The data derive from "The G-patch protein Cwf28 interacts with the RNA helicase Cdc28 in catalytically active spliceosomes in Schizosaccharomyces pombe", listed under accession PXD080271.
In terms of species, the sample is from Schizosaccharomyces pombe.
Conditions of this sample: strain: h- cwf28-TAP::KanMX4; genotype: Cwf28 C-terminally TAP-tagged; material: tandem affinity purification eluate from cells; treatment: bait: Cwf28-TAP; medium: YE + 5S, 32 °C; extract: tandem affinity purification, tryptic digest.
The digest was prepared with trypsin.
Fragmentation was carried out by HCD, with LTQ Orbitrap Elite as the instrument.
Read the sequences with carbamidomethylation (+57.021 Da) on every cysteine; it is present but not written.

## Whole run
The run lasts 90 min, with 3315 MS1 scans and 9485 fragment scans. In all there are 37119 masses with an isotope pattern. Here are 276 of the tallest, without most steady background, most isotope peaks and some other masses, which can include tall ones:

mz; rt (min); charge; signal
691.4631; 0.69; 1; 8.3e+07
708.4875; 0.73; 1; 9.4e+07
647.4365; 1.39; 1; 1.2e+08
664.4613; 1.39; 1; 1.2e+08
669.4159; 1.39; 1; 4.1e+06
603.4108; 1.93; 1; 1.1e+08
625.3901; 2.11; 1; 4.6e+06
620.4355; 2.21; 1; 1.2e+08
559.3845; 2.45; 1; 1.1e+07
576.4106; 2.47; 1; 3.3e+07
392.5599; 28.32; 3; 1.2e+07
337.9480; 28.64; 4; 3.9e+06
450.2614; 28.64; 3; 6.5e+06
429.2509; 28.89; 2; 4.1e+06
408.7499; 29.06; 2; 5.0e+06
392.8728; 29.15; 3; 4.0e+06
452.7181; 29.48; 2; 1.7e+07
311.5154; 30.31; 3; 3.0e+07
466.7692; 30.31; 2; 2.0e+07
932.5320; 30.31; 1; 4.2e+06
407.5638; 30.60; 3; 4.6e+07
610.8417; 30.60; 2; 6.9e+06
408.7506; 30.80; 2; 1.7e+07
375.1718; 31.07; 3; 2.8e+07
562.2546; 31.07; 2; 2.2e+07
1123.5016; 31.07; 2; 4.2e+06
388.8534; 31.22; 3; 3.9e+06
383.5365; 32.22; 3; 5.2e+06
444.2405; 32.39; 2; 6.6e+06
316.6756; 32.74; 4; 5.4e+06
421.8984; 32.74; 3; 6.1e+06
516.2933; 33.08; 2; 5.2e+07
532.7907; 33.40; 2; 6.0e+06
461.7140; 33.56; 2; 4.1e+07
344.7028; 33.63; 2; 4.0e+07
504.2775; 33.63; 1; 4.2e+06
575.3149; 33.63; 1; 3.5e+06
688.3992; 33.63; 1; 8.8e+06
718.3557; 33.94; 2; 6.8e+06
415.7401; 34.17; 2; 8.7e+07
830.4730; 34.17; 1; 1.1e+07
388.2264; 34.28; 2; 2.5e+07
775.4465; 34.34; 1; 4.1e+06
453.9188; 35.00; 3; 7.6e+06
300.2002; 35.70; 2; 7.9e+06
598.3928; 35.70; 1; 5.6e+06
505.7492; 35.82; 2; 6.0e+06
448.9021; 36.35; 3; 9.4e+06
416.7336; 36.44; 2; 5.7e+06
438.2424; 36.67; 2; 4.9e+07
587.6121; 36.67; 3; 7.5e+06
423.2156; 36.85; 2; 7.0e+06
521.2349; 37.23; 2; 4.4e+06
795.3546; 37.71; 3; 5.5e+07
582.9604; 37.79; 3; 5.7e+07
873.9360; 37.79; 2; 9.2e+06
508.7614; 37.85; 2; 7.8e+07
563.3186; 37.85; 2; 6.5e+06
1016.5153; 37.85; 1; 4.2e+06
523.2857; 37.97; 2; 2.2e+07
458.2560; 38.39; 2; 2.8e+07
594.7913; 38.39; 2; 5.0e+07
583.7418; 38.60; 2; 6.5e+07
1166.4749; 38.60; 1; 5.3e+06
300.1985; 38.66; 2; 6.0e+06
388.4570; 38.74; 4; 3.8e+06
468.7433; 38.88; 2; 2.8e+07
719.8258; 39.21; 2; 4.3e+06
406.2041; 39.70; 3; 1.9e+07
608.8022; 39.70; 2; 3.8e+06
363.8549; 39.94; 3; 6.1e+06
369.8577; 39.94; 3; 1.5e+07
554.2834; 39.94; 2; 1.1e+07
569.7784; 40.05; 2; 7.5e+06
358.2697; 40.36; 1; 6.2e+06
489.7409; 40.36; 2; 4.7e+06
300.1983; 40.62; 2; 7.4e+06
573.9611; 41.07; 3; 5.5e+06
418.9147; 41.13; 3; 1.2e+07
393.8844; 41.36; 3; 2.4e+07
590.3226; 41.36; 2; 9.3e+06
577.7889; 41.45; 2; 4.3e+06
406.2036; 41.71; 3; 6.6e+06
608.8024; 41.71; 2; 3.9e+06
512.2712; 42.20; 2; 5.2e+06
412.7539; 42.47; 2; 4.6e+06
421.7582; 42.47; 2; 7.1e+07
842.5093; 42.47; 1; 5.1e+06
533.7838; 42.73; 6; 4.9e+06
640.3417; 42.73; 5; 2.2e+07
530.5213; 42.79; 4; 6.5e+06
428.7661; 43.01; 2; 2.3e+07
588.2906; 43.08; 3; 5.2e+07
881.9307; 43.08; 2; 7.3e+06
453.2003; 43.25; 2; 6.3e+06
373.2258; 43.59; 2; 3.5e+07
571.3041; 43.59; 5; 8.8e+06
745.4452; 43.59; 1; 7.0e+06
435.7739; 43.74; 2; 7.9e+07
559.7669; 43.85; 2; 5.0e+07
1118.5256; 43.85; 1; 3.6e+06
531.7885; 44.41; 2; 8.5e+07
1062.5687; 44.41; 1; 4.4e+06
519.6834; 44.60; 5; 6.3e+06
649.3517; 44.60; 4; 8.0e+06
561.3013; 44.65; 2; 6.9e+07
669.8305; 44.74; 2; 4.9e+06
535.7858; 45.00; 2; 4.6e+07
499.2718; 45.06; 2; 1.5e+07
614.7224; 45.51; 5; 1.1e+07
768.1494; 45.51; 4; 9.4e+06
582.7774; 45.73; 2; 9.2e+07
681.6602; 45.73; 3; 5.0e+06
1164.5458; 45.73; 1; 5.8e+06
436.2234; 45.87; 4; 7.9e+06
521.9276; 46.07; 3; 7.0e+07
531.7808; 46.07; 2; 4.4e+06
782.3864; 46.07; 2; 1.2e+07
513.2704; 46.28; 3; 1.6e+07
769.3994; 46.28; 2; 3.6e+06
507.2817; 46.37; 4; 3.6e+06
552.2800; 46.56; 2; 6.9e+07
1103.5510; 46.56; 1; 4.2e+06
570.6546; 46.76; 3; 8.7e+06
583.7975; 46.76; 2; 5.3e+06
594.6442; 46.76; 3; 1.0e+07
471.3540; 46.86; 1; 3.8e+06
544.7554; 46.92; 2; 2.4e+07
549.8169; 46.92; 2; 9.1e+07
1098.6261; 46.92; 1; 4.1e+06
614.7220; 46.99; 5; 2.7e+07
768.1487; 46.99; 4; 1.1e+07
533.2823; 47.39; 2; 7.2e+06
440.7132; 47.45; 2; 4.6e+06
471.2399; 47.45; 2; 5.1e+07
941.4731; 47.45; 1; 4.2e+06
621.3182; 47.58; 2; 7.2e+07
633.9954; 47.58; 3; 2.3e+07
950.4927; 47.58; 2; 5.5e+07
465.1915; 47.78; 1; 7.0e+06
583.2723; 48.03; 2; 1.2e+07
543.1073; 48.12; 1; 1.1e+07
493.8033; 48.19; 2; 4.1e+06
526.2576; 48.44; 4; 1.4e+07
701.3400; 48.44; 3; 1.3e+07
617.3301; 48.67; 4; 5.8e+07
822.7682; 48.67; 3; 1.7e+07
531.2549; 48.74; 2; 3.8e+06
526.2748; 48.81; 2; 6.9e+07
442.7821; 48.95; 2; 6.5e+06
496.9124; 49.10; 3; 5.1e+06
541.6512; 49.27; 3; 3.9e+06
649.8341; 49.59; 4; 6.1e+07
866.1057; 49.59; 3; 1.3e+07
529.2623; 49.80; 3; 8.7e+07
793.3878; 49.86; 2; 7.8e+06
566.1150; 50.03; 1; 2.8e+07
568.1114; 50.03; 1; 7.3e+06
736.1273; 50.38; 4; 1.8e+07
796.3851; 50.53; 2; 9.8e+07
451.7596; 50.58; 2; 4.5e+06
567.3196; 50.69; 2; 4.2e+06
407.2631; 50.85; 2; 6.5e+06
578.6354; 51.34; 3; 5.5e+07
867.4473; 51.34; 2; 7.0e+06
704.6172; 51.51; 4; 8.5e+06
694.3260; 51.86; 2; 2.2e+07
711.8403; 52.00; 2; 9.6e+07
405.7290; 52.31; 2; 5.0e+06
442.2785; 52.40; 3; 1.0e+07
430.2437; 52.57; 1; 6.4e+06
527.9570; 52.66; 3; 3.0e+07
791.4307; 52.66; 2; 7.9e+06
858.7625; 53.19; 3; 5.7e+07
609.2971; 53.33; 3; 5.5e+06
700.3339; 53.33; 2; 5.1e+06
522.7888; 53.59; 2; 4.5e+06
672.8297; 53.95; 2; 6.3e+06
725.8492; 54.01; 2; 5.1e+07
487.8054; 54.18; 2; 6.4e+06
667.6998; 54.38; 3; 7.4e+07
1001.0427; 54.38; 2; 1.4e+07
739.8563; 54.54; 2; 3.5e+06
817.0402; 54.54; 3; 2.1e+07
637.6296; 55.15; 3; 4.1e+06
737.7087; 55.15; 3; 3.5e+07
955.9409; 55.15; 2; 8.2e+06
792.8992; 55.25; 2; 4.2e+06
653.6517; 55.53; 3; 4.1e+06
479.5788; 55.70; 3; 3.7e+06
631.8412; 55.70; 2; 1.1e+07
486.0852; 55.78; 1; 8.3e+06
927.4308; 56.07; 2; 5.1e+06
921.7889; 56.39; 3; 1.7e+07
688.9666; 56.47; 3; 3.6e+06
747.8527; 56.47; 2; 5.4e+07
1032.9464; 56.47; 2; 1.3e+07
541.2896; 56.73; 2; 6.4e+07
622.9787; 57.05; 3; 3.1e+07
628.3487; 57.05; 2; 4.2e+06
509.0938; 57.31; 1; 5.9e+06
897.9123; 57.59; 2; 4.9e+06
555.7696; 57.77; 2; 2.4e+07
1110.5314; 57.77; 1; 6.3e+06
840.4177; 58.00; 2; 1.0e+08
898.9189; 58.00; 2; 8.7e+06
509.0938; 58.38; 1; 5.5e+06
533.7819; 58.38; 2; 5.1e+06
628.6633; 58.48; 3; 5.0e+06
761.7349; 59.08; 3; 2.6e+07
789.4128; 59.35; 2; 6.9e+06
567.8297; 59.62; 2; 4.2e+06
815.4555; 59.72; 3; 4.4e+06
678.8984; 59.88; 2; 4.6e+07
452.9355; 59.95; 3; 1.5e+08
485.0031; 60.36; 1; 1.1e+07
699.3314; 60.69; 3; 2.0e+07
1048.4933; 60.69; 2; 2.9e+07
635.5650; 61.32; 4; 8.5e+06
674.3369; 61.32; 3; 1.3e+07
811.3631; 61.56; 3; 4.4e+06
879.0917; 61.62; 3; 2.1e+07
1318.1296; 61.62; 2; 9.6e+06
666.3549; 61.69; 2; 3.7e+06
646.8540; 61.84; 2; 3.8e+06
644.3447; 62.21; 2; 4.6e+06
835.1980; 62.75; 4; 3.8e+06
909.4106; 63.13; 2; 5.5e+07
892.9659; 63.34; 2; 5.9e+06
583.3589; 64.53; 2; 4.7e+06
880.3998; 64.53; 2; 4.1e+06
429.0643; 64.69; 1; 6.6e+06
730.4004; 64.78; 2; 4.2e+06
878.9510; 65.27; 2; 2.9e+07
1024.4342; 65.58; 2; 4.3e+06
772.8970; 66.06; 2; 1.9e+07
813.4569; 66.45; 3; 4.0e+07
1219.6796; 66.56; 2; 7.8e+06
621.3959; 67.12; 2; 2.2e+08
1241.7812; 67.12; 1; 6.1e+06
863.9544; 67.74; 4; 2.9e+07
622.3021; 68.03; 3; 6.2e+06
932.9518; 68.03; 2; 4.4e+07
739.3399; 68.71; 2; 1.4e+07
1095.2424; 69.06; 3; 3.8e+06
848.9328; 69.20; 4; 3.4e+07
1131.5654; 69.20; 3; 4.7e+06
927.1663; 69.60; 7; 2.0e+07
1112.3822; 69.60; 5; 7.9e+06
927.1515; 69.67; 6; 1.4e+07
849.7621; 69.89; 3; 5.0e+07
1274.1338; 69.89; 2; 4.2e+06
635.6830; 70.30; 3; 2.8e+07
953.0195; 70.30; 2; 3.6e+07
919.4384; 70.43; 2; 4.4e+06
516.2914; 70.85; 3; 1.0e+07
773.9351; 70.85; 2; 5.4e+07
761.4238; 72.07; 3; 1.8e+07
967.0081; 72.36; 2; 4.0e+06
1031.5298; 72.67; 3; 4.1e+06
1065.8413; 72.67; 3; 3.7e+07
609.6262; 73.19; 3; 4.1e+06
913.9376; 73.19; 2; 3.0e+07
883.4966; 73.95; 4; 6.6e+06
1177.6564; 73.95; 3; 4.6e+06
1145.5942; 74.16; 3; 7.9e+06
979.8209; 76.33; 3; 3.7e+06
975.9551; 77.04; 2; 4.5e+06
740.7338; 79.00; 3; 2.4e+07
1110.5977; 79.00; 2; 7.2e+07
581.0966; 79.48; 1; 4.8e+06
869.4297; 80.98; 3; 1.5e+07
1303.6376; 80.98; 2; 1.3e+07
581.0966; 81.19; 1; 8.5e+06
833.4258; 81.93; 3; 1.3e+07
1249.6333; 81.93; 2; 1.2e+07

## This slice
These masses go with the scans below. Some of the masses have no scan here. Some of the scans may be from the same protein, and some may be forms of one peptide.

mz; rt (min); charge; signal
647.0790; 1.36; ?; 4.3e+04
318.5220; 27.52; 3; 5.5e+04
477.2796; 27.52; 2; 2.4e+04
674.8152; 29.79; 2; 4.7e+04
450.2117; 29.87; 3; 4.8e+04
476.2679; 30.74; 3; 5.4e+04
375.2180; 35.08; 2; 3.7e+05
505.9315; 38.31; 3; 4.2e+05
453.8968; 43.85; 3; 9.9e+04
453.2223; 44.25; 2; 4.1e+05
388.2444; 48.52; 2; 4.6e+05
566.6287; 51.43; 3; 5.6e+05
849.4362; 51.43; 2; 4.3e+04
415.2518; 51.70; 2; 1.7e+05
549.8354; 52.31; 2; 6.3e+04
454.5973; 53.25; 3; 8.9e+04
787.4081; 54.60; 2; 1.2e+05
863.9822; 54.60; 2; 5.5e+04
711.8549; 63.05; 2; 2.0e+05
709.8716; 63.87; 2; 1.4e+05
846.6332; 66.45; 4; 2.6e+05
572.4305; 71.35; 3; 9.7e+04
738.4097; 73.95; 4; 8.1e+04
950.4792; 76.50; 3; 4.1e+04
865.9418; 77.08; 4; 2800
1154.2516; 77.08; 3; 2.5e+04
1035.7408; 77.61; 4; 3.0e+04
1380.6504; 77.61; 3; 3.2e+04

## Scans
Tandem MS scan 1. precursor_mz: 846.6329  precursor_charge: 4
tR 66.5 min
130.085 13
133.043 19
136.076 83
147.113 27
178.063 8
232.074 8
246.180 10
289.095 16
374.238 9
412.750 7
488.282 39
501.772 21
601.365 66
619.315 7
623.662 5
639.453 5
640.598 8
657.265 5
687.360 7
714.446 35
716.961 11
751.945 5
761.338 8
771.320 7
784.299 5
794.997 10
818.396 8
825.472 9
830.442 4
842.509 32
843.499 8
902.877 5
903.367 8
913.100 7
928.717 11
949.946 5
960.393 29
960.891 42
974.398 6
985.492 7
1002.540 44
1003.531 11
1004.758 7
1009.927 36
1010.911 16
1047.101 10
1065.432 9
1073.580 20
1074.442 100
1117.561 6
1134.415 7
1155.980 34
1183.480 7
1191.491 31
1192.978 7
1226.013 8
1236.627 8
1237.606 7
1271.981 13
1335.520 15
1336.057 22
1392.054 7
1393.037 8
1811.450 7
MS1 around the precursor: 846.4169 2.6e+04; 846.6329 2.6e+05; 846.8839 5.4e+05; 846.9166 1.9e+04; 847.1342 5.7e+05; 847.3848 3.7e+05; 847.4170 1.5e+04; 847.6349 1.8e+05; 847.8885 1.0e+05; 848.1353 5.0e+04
Rank 1: NSHNGFGFCEFLHEQDVEYACQILNQVK [firm, 99%]
From: Spliceosome-associated protein 49 (sap49, O14102)
Peaks accounted for: [(130.085, "y1-17"), (133.043, "immonium C(cam)"), (136.076, "immonium Y"), (147.113, "y1"), (232.074, "internal AC"), (246.180, "y2"), (289.095, "internal CQ"), (374.238, "y3"), (488.282, "y4"), (501.772, "y8^2"), (601.365, "y5"), (640.598, "b16^3"), (657.265, "b6"), (714.446, "y6"), (825.472, "y7-17"), (842.509, "y7"), (902.877, "b15^2"), (960.393, "b16^2"), (960.891, "b16^2 M+1"), (1002.540, "y8"), (1009.927, "b17^2"), (1065.432, "b18-18^2"), (1073.580, "y9"), (1074.442, "b18^2"), (1117.561, "y18^2"), (1155.980, "b19^2"), (1191.491, "b20^2"), (1236.627, "y10"), (1335.520, "b22^2")]

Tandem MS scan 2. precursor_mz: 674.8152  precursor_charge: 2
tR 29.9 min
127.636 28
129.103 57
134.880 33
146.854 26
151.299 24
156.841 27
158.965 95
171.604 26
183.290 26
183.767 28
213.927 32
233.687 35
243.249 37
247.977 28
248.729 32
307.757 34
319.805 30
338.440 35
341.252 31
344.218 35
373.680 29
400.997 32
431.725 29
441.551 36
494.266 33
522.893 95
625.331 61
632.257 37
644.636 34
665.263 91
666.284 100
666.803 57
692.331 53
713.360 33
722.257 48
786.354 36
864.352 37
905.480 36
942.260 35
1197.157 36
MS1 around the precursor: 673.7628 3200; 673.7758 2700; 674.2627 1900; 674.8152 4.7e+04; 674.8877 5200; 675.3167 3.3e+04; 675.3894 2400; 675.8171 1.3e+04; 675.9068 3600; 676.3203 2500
Rank 1: KNELEGDDATEK [tentative, 60%]
From: Nuclear speckle splicing regulatory protein 1 homolog (SPAC29A4.06c, O14009), if the peptide is right
Peaks accounted for: [(129.103, "y1-18"), (786.354, "b7"), (864.352, "y8")]

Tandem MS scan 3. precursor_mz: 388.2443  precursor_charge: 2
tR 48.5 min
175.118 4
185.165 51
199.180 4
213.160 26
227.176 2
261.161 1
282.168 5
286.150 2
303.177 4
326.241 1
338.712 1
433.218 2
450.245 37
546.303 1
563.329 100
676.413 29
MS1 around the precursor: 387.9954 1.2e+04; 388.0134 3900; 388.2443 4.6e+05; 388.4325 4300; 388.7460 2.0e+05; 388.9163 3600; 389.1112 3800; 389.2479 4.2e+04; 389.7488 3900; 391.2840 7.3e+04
Rank 1: LVFAVAR [tentative, 60%]
From: Uncharacterized amino-acid permease C794.03 (SPCC794.03, O59813), if the peptide is right
Peaks accounted for: [(175.118, "y1"), (185.165, "a2"), (213.160, "b2"), (282.168, "y5^2"), (546.303, "y5-17"), (563.329, "y5")]

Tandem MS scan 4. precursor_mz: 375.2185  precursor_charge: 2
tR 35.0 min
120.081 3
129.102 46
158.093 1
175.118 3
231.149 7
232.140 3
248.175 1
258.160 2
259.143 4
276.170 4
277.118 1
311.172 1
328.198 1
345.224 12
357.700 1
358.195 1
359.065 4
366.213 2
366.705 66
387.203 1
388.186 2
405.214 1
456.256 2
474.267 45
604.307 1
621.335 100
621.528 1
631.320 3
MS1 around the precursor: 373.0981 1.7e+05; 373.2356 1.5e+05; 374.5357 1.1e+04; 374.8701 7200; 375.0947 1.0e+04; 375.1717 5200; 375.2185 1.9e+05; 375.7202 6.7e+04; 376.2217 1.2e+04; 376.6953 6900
Rank 1: no peptide assigned

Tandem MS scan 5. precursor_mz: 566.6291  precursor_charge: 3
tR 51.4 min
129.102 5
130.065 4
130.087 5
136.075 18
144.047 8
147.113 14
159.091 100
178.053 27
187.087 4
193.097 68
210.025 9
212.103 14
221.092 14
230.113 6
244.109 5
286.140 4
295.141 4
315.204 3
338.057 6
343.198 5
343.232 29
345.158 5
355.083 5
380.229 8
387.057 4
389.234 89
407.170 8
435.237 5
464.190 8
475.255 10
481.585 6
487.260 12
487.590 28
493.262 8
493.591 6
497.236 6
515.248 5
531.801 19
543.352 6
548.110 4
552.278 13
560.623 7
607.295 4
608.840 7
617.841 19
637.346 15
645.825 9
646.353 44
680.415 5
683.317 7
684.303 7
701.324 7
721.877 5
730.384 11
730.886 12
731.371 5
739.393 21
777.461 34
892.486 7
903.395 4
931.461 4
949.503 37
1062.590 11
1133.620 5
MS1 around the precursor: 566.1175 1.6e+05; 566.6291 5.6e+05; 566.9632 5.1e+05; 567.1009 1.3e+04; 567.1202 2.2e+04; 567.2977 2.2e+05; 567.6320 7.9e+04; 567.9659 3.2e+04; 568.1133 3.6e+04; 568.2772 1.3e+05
Rank 1: GYWGTALGDPHTVPVK [firm, 99%]
From: Small ribosomal subunit protein uS5 (rps2, O74892)
Peaks accounted for: [(129.102, "y1-18"), (130.087, "y1-17"), (136.075, "immonium Y"), (147.113, "y1"), (159.091, "immonium W"), (193.097, "a2"), (212.103, "internal GTA-18"), (221.092, "b2"), (230.113, "internal GTA"), (244.109, "internal WG"), (286.140, "internal LGD"), (343.198, "internal GTAL"), (343.232, "y3"), (345.158, "internal WGT"), (380.229, "y7-18^2"), (389.234, "y7^2"), (407.170, "b3"), (435.237, "internal PHTV"), (464.190, "b4"), (475.255, "y9^2"), (493.262, "y14^3"), (531.801, "y10^2"), (543.352, "y5"), (560.623, "precursor-18^3"), (608.840, "y12-18^2"), (617.841, "y12^2"), (637.346, "y13-18^2"), (646.353, "y13^2"), (680.415, "y6"), (730.384, "y14-18^2"), (730.886, "y14-17^2"), (739.393, "y14^2"), (777.461, "y7"), (892.486, "y8"), (903.395, "b9-18"), (949.503, "y9"), (1062.590, "y10"), (1133.620, "y11")]

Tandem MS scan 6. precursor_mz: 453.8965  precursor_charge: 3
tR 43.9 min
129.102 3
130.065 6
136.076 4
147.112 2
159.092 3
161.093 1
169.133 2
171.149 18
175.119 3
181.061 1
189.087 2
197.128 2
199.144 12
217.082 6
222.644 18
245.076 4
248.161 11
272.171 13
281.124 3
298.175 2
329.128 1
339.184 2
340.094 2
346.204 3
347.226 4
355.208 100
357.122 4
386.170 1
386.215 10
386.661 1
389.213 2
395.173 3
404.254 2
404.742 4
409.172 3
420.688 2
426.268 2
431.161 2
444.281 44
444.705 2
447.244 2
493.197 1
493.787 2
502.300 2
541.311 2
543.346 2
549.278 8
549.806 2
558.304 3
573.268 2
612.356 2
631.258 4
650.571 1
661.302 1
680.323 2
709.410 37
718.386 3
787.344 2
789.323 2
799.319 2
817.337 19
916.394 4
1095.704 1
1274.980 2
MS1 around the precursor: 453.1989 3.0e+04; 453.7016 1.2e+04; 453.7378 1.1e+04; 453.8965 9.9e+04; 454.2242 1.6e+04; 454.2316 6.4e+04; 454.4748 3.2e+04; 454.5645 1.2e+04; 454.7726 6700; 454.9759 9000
Rank 1: DEEKEWVPVTK [firm, 99%]
From: Small ribosomal subunit protein uS5 (rps2, O74892)
Peaks accounted for: [(129.102, "y1-18"), (147.112, "y1"), (159.092, "immonium W"), (217.082, "a2"), (222.644, "y4^2"), (245.076, "b2"), (248.161, "y2"), (298.175, "internal PVT"), (347.226, "y3"), (409.172, "b6^2"), (426.268, "y4-18"), (444.281, "y4"), (493.787, "y8^2"), (543.346, "y5"), (558.304, "y9^2"), (573.268, "internal EKEW"), (631.258, "b5"), (799.319, "b6-18"), (817.337, "b6"), (916.394, "b7")]

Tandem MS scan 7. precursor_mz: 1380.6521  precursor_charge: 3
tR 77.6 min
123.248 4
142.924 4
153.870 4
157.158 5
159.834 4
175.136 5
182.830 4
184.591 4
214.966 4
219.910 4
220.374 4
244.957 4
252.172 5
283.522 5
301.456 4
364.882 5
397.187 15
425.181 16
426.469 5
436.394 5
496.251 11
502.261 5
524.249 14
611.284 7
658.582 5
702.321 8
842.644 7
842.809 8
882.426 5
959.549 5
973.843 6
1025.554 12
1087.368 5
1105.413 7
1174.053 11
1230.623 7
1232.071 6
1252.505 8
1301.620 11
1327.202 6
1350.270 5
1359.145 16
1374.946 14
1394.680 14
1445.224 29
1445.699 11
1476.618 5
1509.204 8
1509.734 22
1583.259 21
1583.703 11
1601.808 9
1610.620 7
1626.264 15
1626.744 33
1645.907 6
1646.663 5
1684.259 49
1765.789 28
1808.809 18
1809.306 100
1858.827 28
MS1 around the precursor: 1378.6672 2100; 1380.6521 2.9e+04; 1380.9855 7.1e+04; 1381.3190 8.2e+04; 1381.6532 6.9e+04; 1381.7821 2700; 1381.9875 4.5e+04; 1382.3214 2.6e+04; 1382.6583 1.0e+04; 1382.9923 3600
Rank 1: GYGFVSYDSFETADAAIEAMNNQFLMNKPITVSYAFK [tentative, 60%]
From: Spliceosome-associated protein 49 (sap49, O14102), if the peptide is right
Peaks accounted for: [(397.187, "a4"), (425.181, "b4"), (496.251, "a5"), (524.249, "b5"), (611.284, "b6"), (1025.554, "y9"), (1252.505, "b11"), (1374.946, "precursor-17^3"), (1509.204, "y27^2"), (1626.264, "y29^2"), (1808.809, "y32^2")]

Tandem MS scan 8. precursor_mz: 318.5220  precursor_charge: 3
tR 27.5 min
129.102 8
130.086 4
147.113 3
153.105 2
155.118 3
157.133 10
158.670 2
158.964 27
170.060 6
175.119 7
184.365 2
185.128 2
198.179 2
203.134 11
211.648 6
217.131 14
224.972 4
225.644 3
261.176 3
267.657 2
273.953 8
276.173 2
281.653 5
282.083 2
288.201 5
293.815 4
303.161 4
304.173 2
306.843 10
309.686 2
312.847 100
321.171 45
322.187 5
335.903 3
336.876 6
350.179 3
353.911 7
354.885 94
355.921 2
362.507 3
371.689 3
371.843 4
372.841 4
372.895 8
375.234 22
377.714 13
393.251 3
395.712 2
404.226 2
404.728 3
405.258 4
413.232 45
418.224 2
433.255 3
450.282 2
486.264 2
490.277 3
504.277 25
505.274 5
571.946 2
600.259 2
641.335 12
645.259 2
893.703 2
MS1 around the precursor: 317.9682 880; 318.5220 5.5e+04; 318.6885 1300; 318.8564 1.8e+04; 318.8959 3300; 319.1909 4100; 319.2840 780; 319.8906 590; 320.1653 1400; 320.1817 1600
Rank 1: KAIHESLR [firm, 99%]
From: Protein pal1 (pal1, Q9UU83)
Peaks accounted for: [(157.133, "internal AI-28"), (175.119, "y1"), (185.128, "internal AI"), (217.131, "b4-17^2"), (225.644, "b4^2"), (281.653, "b5-17^2"), (288.201, "y2"), (312.847, "precursor-17^3"), (321.171, "y5^2"), (322.187, "internal AIH"), (375.234, "y3"), (377.714, "y6^2"), (404.226, "y7-18^2"), (413.232, "y7^2"), (433.255, "b4-17"), (450.282, "b4"), (486.264, "y4-18"), (504.277, "y4"), (641.335, "y5")]

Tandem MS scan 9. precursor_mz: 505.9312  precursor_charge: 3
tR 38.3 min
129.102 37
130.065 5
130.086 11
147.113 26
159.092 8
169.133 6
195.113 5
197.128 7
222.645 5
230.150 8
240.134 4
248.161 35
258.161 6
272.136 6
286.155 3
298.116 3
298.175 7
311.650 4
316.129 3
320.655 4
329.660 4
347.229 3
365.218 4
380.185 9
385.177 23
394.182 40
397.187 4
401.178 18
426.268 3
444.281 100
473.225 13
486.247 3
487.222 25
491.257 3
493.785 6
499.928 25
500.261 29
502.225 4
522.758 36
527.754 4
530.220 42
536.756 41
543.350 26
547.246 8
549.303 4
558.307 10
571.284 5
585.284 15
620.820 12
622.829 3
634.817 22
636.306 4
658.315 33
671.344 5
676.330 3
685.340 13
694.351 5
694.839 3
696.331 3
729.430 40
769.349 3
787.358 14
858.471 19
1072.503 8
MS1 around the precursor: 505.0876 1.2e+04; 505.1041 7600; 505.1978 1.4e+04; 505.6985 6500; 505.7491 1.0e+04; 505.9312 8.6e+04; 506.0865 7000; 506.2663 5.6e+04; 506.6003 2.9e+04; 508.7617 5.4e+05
Against scan 6, the neutral mass is about 156.10 Da heavier. Recurring here: that scan's y1, y2, y3, y4, y4^2, y5, y8^2 and y9^2. Shifted by that mass, divided by the ion's charge: scan 6's b2 to 401.178 (b3 here), b5 to 787.358 (b6 here), b6^2 to 487.222 (b7^2 here), b7 to 1072.503 (b8 here).
Rank 1: RDEEKEWVPVTK [firm, 99%]
From: Small ribosomal subunit protein uS5 (rps2, O74892)
Peaks accounted for: [(129.102, "y1-18"), (130.086, "y1-17"), (147.113, "y1"), (159.092, "immonium W"), (169.133, "internal VP-28"), (197.128, "internal VP"), (222.645, "y4^2"), (230.150, "y2-18"), (248.161, "y2"), (258.161, "internal WV-28"), (272.136, "b2"), (286.155, "internal WV"), (298.116, "internal EW-18"), (298.175, "internal PVT"), (316.129, "internal EW"), (320.655, "b5-18^2"), (329.660, "b5^2"), (347.229, "y3"), (365.218, "y6^2"), (385.177, "b6-18^2"), (394.182, "b6^2"), (401.178, "b3"), (426.268, "y4-18"), (444.281, "y4"), (487.222, "b7^2"), (493.785, "y8^2"), (499.928, "precursor-18^3"), (500.261, "precursor-17^3"), (502.225, "a4"), (527.754, "b8-18^2"), (530.220, "b4"), (536.756, "b8^2"), (543.350, "y5"), (549.303, "y9-18^2"), (558.307, "y9^2"), (585.284, "b9^2"), (622.829, "y10^2"), (634.817, "b10^2"), (658.315, "b5"), (671.344, "y11-18^2"), (676.330, "b11-18^2"), (685.340, "b11^2"), (729.430, "y6"), (769.349, "b6-18"), (787.358, "b6"), (858.471, "y7"), (1072.503, "b8")]

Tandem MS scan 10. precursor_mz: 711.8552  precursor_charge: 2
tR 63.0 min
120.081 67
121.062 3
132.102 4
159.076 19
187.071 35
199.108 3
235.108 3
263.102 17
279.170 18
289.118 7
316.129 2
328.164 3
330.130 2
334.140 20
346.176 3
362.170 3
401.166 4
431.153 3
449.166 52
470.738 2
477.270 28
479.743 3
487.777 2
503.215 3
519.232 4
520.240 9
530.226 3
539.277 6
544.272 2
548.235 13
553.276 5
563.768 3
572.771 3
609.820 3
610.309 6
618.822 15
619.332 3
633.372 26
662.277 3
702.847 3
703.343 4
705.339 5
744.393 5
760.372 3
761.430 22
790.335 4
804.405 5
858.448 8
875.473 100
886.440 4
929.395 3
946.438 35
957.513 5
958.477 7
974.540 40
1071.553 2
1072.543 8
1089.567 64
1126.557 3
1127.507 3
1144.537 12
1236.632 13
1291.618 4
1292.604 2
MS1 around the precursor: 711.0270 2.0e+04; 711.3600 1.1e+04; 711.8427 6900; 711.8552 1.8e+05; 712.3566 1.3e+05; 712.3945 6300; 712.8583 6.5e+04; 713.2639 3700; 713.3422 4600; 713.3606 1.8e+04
Rank 1: ADFDEDISKRAR [speculative, 30%]
From: Tethering factor for nuclear proteasome cut8 (cut8, P38937), if the peptide is right
Peaks accounted for: [(120.081, "immonium F"), (159.076, "a2"), (187.071, "b2"), (235.108, "internal DF-28"), (263.102, "internal DF"), (316.129, "b3-18"), (334.140, "b3"), (431.153, "b4-18"), (449.166, "b4"), (487.777, "y8^2"), (609.820, "y10-18^2"), (610.309, "y10-17^2"), (618.822, "y10^2"), (702.847, "precursor-18^2"), (703.343, "precursor-17^2"), (957.513, "y8-17"), (974.540, "y8"), (1071.553, "y9-18"), (1072.543, "y9-17"), (1089.567, "y9"), (1236.632, "y10")]

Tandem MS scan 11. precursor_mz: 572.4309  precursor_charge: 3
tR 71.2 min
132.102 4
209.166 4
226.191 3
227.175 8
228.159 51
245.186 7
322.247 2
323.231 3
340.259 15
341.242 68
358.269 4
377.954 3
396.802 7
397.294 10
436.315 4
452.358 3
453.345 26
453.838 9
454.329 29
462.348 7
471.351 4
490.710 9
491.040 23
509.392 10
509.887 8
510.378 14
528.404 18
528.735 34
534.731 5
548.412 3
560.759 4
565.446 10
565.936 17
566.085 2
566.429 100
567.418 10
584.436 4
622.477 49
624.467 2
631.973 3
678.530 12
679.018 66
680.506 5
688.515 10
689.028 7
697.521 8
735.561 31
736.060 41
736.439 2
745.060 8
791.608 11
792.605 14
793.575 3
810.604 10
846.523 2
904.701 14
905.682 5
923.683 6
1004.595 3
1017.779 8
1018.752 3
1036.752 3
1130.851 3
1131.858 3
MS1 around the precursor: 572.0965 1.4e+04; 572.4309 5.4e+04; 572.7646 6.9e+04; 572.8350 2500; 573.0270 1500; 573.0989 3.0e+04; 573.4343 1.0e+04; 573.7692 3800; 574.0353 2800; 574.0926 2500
Rank 1: unknown

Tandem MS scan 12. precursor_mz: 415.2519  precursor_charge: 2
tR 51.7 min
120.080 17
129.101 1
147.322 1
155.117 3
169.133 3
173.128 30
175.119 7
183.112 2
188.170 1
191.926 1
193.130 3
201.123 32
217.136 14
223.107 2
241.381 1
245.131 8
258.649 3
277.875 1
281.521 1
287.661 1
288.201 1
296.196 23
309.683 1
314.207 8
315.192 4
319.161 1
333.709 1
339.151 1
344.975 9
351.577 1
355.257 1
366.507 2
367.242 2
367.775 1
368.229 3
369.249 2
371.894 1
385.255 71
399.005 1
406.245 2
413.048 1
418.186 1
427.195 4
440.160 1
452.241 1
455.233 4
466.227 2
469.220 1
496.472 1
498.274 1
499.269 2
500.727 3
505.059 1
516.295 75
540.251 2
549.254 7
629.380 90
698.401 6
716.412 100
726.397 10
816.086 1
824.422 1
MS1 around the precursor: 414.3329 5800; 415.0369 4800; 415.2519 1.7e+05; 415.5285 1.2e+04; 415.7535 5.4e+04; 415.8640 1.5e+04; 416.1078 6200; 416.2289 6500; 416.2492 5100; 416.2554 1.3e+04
Rank 1: LSIMPIR [firm, 99%]
From: Small ribosomal subunit protein uS5 (rps2, O74892)
Peaks accounted for: [(173.128, "a2"), (175.119, "y1"), (183.112, "b2-18"), (201.123, "b2"), (217.136, "internal IM-28"), (245.131, "internal IM"), (258.649, "y4^2"), (288.201, "y2"), (296.196, "b3-18"), (314.207, "b3"), (315.192, "y5^2"), (367.242, "y3-18"), (368.229, "y3-17"), (385.255, "y3"), (406.245, "precursor-18^2"), (499.269, "y4-17"), (516.295, "y4"), (629.380, "y5"), (698.401, "y6-18"), (716.412, "y6")]

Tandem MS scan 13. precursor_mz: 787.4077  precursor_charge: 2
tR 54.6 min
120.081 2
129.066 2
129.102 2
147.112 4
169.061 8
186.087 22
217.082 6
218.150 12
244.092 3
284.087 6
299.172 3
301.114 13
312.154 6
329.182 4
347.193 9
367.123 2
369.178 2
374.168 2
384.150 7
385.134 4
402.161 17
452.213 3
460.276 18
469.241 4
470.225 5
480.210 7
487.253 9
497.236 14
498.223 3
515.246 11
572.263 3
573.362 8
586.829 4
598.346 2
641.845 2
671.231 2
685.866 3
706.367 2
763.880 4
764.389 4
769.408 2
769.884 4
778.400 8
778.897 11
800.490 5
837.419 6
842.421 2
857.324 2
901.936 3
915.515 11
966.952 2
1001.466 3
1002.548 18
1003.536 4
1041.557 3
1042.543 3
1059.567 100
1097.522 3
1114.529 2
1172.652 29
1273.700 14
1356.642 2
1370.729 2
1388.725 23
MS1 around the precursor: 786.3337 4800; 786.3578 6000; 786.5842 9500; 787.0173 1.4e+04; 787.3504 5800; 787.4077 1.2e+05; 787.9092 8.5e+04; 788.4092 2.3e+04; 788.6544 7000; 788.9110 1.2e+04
Rank 1: GQDTLGSDNLILEAK [firm, 99%]
From: Nuclear speckle splicing regulatory protein 1 homolog (SPAC29A4.06c, O14009)
Peaks accounted for: [(129.102, "y1-18"), (147.112, "y1"), (169.061, "b2-17"), (186.087, "b2"), (217.082, "internal DT"), (218.150, "y2"), (244.092, "internal QD"), (284.087, "b3-17"), (301.114, "b3"), (329.182, "y3-18"), (347.193, "y3"), (374.168, "a4"), (384.150, "b4-18"), (385.134, "b4-17"), (402.161, "b4"), (460.276, "y4"), (487.253, "a5"), (497.236, "b5-18"), (498.223, "b5-17"), (515.246, "b5"), (572.263, "b6"), (573.362, "y5"), (586.829, "y11^2"), (685.866, "y13-18^2"), (778.400, "precursor-18^2"), (778.897, "precursor-17^2"), (800.490, "y7"), (915.515, "y8"), (1002.548, "y9"), (1041.557, "y10-18"), (1042.543, "y10-17"), (1059.567, "y10"), (1114.529, "b11"), (1172.652, "y11"), (1273.700, "y12"), (1388.725, "y13")]

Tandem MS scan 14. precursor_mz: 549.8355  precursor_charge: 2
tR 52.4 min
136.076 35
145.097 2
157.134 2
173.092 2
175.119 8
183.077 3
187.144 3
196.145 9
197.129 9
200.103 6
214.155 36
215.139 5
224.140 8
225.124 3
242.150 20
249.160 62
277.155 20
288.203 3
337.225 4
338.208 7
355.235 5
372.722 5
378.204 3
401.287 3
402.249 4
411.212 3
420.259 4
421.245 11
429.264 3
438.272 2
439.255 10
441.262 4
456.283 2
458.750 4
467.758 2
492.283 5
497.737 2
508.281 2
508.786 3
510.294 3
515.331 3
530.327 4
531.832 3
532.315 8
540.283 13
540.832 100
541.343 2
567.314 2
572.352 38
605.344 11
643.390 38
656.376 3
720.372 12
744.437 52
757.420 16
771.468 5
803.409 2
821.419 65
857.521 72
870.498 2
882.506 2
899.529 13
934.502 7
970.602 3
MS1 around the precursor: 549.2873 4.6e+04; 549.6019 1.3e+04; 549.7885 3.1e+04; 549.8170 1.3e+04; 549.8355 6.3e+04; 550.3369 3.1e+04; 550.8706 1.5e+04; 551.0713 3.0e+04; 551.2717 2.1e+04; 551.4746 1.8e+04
Rank 1: QILTAGLNIR [firm, 99%]
From: Nuclear speckle splicing regulatory protein 1 homolog (SPAC29A4.06c, O14009)
Peaks accounted for: [(145.097, "internal TA-28"), (173.092, "internal TA"), (175.119, "y1"), (187.144, "internal LT-28"), (197.129, "internal LT-18"), (214.155, "a2"), (215.139, "internal LT"), (224.140, "b2-18"), (225.124, "b2-17"), (242.150, "b2"), (288.203, "y2"), (337.225, "b3-18"), (338.208, "b3-17"), (355.235, "b3"), (372.722, "y7^2"), (402.249, "y3"), (420.259, "y8-18^2"), (429.264, "y8^2"), (438.272, "b4-18"), (439.255, "b4-17"), (456.283, "b4"), (510.294, "b5-17"), (515.331, "y4"), (540.832, "precursor-18^2"), (567.314, "b6-17"), (572.352, "y5"), (643.390, "y6"), (744.437, "y7"), (857.521, "y8"), (970.602, "y9")]

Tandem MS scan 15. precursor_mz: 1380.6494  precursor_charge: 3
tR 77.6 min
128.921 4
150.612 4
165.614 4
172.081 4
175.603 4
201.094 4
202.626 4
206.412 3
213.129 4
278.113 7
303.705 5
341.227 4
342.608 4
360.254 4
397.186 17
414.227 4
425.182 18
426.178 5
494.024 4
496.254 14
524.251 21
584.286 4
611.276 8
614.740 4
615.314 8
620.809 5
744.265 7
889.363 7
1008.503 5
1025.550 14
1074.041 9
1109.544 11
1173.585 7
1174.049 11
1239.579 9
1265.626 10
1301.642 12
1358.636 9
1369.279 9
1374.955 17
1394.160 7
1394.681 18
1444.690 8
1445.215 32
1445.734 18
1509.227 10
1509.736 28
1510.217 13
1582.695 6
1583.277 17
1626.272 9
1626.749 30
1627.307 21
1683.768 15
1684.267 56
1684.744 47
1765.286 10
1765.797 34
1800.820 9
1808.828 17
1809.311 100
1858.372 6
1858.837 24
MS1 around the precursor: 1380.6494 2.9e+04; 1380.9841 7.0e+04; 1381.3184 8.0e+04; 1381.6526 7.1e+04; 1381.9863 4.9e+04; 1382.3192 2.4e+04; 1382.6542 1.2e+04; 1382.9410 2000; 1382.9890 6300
Rank 1: GYGFVSYDSFETADAAIEAMNNQFLMNKPITVSYAFK [good, 90%]
From: Spliceosome-associated protein 49 (sap49, O14102)
Peaks accounted for: [(278.113, "b3"), (397.186, "a4"), (425.182, "b4"), (496.254, "a5"), (524.251, "b5"), (611.276, "b6"), (615.314, "y5"), (889.363, "b8"), (1025.550, "y9"), (1173.585, "y20^2"), (1265.626, "y22^2"), (1374.955, "precursor-17^3"), (1394.160, "y25^2"), (1444.690, "y26^2"), (1509.227, "y27^2"), (1509.736, "y27^2 M+1"), (1626.272, "y29^2"), (1683.768, "y30^2"), (1684.267, "y30^2 M+1"), (1765.286, "y31^2"), (1765.797, "y31^2 M+1"), (1808.828, "y32^2"), (1858.372, "y33^2")]

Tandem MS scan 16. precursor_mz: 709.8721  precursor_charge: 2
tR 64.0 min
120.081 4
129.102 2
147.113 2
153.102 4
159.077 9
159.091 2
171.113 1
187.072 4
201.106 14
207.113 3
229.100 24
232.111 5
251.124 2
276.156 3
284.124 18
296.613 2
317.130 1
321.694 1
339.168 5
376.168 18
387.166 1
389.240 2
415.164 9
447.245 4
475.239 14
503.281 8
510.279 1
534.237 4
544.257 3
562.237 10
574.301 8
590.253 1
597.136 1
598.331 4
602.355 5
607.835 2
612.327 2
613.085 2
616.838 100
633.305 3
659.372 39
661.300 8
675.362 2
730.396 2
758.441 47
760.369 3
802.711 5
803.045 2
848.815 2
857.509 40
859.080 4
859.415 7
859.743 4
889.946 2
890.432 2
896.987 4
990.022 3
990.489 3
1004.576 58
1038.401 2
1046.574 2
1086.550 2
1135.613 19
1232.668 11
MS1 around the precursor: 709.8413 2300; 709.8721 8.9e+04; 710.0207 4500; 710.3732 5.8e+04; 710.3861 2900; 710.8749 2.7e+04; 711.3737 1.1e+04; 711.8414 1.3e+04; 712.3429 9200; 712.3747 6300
Rank 1: DAPMFVVGVNLEK [firm, 99%]
From: Glyceraldehyde-3-phosphate dehydrogenase 2 (gpd3, O43026)
Peaks accounted for: [(120.081, "immonium F"), (129.102, "y1-18"), (147.113, "y1"), (159.077, "a2"), (187.072, "b2"), (201.106, "internal PM-28"), (229.100, "internal PM"), (276.156, "y2"), (284.124, "b3"), (376.168, "internal PMF"), (389.240, "y3"), (415.164, "b4"), (475.239, "internal PMFV"), (503.281, "y4"), (534.237, "a5"), (562.237, "b5"), (574.301, "internal PMFVV"), (602.355, "y5"), (607.835, "y11-18^2"), (616.838, "y11^2"), (633.305, "a6"), (659.372, "y6"), (661.300, "b6"), (758.441, "y7"), (760.369, "b7"), (857.509, "y8"), (1004.576, "y9"), (1135.613, "y10"), (1232.668, "y11")]

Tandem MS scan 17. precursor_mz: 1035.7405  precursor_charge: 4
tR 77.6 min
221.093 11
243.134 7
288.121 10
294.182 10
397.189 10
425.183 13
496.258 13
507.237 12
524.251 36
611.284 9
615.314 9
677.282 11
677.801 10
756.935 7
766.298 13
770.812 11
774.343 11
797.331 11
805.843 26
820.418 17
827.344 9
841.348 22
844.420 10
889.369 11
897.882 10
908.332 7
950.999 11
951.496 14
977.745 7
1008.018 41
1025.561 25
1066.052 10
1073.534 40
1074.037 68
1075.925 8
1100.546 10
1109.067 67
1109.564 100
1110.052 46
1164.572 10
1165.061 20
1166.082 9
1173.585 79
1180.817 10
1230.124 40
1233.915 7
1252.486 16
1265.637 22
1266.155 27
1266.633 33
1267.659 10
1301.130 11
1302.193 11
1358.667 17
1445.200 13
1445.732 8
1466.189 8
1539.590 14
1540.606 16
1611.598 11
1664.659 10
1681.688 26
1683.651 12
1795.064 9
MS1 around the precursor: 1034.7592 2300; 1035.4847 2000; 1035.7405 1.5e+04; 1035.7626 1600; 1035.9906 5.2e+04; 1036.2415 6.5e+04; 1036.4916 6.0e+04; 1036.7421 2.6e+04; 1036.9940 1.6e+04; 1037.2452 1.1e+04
The same neutral mass as scan 15, at another charge and at about the same time. Shared peaks include that scan's b4, b5, b6, b8, y5, y9, y20^2 and y22^2.
Rank 1: GYGFVSYDSFETADAAIEAMNNQFLMNKPITVSYAFK [good, 90%]
From: Spliceosome-associated protein 49 (sap49, O14102)
Peaks accounted for: [(221.093, "b2"), (243.134, "internal IE"), (288.121, "internal TAD"), (294.182, "y2"), (397.189, "a4"), (425.183, "b4"), (524.251, "b5"), (611.284, "b6"), (615.314, "y5"), (774.343, "b7"), (820.418, "y21^3"), (889.369, "b8"), (950.999, "y16^2"), (951.496, "y16^2 M+1"), (1008.018, "y17^2"), (1025.561, "y9"), (1073.534, "y18^2"), (1074.037, "y18^2 M+1"), (1100.546, "y19-17^2"), (1109.067, "y19^2"), (1109.564, "y19^2 M+1"), (1164.572, "y20-18^2"), (1165.061, "y20-17^2"), (1173.585, "y20^2"), (1230.124, "y21^2"), (1265.637, "y22^2"), (1358.667, "y24^2"), (1681.688, "b16")]

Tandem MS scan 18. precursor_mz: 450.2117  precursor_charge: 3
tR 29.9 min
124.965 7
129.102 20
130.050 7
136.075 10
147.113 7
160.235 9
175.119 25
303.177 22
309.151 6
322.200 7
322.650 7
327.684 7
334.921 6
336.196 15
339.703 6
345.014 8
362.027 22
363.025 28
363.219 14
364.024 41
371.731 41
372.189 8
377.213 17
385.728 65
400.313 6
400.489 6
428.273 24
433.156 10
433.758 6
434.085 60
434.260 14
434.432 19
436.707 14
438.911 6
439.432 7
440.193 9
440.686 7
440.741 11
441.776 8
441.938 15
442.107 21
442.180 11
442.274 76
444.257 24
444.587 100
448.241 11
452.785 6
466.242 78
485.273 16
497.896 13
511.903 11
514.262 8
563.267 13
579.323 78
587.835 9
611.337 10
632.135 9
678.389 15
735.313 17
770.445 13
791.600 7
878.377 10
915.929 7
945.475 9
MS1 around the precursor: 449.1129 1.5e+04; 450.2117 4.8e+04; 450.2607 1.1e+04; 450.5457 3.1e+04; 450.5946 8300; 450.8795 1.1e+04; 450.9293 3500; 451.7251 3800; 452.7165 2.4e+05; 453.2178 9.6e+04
Rank 1: KNELEGDDATEK [fair, 80%]
From: Nuclear speckle splicing regulatory protein 1 homolog (SPAC29A4.06c, O14009), if the peptide is right
Peaks accounted for: [(129.102, "y1-18"), (147.113, "y1"), (372.189, "b3"), (448.241, "y4"), (485.273, "b4"), (563.267, "y5"), (735.313, "y7")]

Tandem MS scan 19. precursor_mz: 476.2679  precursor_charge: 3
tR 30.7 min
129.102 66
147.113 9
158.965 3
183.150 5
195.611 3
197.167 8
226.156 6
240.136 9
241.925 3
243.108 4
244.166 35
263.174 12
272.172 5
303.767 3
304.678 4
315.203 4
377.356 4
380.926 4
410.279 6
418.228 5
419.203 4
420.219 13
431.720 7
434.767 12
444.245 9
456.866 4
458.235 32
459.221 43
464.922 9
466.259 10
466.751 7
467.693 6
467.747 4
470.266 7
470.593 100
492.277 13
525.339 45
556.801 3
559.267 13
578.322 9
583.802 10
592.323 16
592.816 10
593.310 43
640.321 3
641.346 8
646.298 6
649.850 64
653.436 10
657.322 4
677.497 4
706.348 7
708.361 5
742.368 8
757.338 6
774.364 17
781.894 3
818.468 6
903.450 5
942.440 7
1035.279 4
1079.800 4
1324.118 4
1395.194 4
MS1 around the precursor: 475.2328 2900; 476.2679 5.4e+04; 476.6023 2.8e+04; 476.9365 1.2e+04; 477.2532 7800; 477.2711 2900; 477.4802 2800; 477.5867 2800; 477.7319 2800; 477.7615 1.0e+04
Rank 1: KLSDDSQKPLAPK [firm, 99%]
From: Uncharacterized HTH La-type RNA-binding protein C1527.03 (SPAC1527.03, Q9P6K0)
Peaks accounted for: [(129.102, "y1-18"), (147.113, "y1"), (226.156, "y2-18"), (244.166, "y2"), (263.174, "y5^2"), (315.203, "y3"), (410.279, "y4-18"), (434.767, "y8^2"), (444.245, "b4"), (459.221, "internal DSQK"), (470.266, "precursor-18^3"), (470.593, "precursor-17^3"), (492.277, "y9^2"), (525.339, "y5"), (556.801, "b10^2"), (559.267, "b5"), (583.802, "b11-17^2"), (592.323, "b11^2"), (593.310, "y11^2"), (641.346, "y12-17^2"), (646.298, "b6"), (649.850, "y12^2"), (653.436, "y6"), (757.338, "b7-17"), (774.364, "b7")]

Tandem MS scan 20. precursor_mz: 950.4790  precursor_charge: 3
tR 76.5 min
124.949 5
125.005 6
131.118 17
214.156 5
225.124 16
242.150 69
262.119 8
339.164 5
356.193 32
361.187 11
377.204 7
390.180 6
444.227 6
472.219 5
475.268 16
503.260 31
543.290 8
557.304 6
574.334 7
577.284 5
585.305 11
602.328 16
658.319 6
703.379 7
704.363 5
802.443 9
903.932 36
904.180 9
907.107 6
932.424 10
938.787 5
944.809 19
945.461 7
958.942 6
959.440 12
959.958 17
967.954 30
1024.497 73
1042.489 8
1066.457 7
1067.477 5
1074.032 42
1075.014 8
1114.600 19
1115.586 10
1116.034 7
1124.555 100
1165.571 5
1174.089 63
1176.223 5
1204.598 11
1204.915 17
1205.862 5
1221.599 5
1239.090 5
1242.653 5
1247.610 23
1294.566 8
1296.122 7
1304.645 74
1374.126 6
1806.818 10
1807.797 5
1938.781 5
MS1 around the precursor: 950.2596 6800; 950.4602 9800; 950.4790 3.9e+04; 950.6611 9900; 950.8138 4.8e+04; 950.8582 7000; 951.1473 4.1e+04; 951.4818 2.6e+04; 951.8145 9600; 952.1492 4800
Rank 1: LQNFVTVIQGLNDILDDKMDEATEK [firm, 99%]
From: Inclusion body clearance protein IML2 (SPBC83.16c, O94699)
Peaks accounted for: [(214.156, "a2"), (225.124, "b2-17"), (242.150, "b2"), (262.119, "internal NF"), (339.164, "b3-17"), (356.193, "b3"), (361.187, "internal NFV"), (377.204, "y3"), (390.180, "internal QNF"), (475.268, "a4"), (503.260, "b4"), (574.334, "a5"), (577.284, "y5"), (585.305, "b5-17"), (602.328, "b5"), (703.379, "b6"), (802.443, "b7"), (903.932, "y16^2"), (944.809, "precursor-17^3"), (958.942, "y17-18^2"), (959.440, "y17-17^2"), (967.954, "y17^2"), (1024.497, "y18^2"), (1066.457, "y9"), (1074.032, "y19^2"), (1116.034, "y20-17^2"), (1124.555, "y20^2"), (1165.571, "y21-17^2"), (1174.089, "y21^2"), (1247.610, "y22^2"), (1294.566, "y11"), (1296.122, "y23-17^2"), (1304.645, "y23^2"), (1806.818, "y16")]

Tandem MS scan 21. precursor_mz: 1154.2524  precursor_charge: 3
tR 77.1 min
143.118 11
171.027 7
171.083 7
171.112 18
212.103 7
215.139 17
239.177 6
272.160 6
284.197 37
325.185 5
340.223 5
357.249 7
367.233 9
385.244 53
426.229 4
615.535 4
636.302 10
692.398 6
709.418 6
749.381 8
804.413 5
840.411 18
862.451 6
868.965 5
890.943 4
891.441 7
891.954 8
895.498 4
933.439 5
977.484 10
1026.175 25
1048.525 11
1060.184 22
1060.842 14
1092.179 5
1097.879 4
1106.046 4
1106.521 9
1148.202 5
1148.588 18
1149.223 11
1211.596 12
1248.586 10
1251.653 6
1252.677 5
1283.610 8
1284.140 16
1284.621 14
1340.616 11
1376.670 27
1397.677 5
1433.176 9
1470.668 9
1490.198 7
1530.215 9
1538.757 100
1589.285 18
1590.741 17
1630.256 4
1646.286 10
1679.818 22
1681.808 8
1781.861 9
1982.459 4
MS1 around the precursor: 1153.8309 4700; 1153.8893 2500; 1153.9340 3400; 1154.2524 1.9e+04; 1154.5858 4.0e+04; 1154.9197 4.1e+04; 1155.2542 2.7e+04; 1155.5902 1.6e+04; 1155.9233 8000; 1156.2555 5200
Rank 1: GILTPNLWAERPFGQTPIEEYADILMQTEK [good, 90%]
From: Small ribosomal subunit protein uS5 (rps2, O74892)
Peaks accounted for: [(143.118, "a2"), (171.112, "b2"), (212.103, "internal PN"), (215.139, "internal LT"), (284.197, "b3"), (325.185, "internal PNL"), (357.249, "a4"), (367.233, "b4-18"), (385.244, "b4"), (636.302, "y5"), (692.398, "b7-17"), (709.418, "b7"), (749.381, "y6"), (840.411, "y14^2"), (890.943, "y15^2"), (891.441, "y15^2 M+1"), (895.498, "b8"), (977.484, "y8"), (1048.525, "y9"), (1148.588, "precursor-17^3"), (1211.596, "y10"), (1283.610, "y22^2"), (1340.616, "y11"), (1376.670, "y23^2"), (1530.215, "y26-17^2"), (1538.757, "y26^2"), (1589.285, "y27^2"), (1679.818, "y14")]

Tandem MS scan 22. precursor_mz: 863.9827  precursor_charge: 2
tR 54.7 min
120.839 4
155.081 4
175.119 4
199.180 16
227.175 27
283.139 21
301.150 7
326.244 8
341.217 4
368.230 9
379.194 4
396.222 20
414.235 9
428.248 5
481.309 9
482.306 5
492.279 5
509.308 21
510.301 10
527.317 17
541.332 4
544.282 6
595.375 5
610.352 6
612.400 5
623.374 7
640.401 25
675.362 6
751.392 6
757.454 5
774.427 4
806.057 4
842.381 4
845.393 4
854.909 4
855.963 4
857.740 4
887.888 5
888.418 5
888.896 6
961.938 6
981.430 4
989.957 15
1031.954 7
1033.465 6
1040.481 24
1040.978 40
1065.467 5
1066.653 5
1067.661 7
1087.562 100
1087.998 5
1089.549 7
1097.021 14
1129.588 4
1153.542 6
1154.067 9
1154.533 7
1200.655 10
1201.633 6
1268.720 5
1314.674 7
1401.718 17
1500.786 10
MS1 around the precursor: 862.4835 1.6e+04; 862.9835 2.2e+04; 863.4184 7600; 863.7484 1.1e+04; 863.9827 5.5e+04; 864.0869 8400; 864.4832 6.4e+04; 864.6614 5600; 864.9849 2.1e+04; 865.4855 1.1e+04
Rank 1: IIVSNLPTDVTEAQVK [good, 90%]
From: mRNA export protein mlo3 (mlo3, Q09330)
Peaks accounted for: [(199.180, "a2"), (227.175, "b2"), (283.139, "internal VSN-18"), (301.150, "internal VSN"), (326.244, "b3"), (414.235, "internal IVSN"), (428.248, "y4-17"), (509.308, "b5-18"), (527.317, "b5"), (544.282, "y10^2"), (623.374, "b6-17"), (640.401, "b6"), (675.362, "y6"), (774.427, "y7"), (1087.562, "y10"), (1200.655, "y11"), (1314.674, "y12"), (1401.718, "y13"), (1500.786, "y14")]

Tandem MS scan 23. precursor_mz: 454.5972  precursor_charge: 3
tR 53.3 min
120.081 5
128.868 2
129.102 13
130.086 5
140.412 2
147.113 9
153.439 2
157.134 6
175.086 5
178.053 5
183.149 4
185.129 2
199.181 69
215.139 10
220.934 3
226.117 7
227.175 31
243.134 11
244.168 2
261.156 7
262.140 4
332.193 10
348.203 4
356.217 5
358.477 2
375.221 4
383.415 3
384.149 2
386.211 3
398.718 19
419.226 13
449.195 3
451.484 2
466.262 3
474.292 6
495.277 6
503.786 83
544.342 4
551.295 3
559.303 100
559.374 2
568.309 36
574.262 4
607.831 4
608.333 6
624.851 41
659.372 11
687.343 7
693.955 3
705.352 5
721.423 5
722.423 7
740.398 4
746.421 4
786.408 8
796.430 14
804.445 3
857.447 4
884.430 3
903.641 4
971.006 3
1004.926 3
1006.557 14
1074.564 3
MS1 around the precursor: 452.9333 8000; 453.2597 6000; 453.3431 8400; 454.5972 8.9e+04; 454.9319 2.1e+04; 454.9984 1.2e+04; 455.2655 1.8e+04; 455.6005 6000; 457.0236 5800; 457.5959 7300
Rank 1: LLEPLHDLVANK [firm, 99%]
From: Inclusion body clearance protein IML2 (SPBC83.16c, O94699)
Peaks accounted for: [(129.102, "y1-18"), (130.086, "y1-17"), (147.113, "y1"), (199.181, "a2"), (215.139, "internal LE-28"), (227.175, "b2"), (243.134, "internal LE"), (261.156, "y2"), (332.193, "y3"), (348.203, "internal PLH"), (356.217, "b3"), (398.718, "y7^2"), (466.262, "b8^2"), (495.277, "y9-17^2"), (503.786, "y9^2"), (544.342, "y5"), (559.303, "y10-18^2"), (568.309, "y10^2"), (608.333, "b11^2"), (624.851, "y11^2"), (659.372, "y6"), (796.430, "y7"), (1006.557, "y9")]

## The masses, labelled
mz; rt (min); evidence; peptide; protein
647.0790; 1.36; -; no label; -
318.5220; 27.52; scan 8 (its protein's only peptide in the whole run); KAIHESLR; pal1 (rests on one peptide)
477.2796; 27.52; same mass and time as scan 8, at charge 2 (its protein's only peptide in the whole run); KAIHESLR; pal1 (rests on one peptide)
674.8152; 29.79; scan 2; KNELEGDDATEK (uncertain); SPAC29A4.06c, if the peptide is right
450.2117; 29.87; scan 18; KNELEGDDATEK (uncertain); SPAC29A4.06c, if the peptide is right
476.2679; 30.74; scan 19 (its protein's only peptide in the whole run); KLSDDSQKPLAPK; SPAC1527.03 (rests on one peptide)
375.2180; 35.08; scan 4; no label; -
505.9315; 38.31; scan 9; RDEEKEWVPVTK; rps2
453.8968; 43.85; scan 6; DEEKEWVPVTK; rps2
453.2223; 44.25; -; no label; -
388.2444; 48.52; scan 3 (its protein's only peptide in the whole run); LVFAVAR (uncertain); SPCC794.03, if the peptide is right (rests on one peptide)
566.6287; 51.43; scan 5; GYWGTALGDPHTVPVK; rps2
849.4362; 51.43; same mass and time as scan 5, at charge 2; GYWGTALGDPHTVPVK; rps2
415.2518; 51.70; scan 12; LSIMPIR; rps2
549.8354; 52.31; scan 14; QILTAGLNIR; SPAC29A4.06c
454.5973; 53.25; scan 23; LLEPLHDLVANK; SPBC83.16c
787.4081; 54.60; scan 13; GQDTLGSDNLILEAK; SPAC29A4.06c
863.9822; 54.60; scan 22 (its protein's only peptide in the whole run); IIVSNLPTDVTEAQVK; mlo3 (rests on one peptide)
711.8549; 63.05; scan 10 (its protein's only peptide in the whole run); ADFDEDISKRAR (only a guess); cut8, if the peptide is right (rests on one peptide)
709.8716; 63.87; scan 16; DAPMFVVGVNLEK; gpd3
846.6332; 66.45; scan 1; NSHNGFGFCEFLHEQDVEYACQILNQVK; sap49
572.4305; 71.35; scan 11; no label; -
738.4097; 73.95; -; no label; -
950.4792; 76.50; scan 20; LQNFVTVIQGLNDILDDKMDEATEK; SPBC83.16c
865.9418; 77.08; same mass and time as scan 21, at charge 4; GILTPNLWAERPFGQTPIEEYADILMQTEK; rps2
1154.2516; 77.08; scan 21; GILTPNLWAERPFGQTPIEEYADILMQTEK; rps2
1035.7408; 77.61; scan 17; GYGFVSYDSFETADAAIEAMNNQFLMNKPITVSYAFK; sap49
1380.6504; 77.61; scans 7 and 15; GYGFVSYDSFETADAAIEAMNNQFLMNKPITVSYAFK; sap49

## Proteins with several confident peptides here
- Scans 1, 15 and 17: 2 peptides of Spliceosome-associated protein 49 (sap49, O14102). These scans cover residues 49-76 and 141-177 of its 335 residues. Scan 7 may belong here too.
- Scans 5, 6, 9, 12 and 21: 5 peptides of Small ribosomal subunit protein uS5 (rps2, O74892). These scans cover residues 28-39, 133-139, 141-156 and 222-251 of its 253 residues.
- Scans 13 and 14: 2 peptides of Nuclear speckle splicing regulatory protein 1 homolog (SPAC29A4.06c, O14009). These scans cover residues 208-222 and 241-250 of its 355 residues. Scans 2 and 18 may belong here too.
- Scans 20 and 23: 2 peptides of Inclusion body clearance protein IML2 (SPBC83.16c, O94699). These scans cover residues 9-33 and 377-388 of its 563 residues.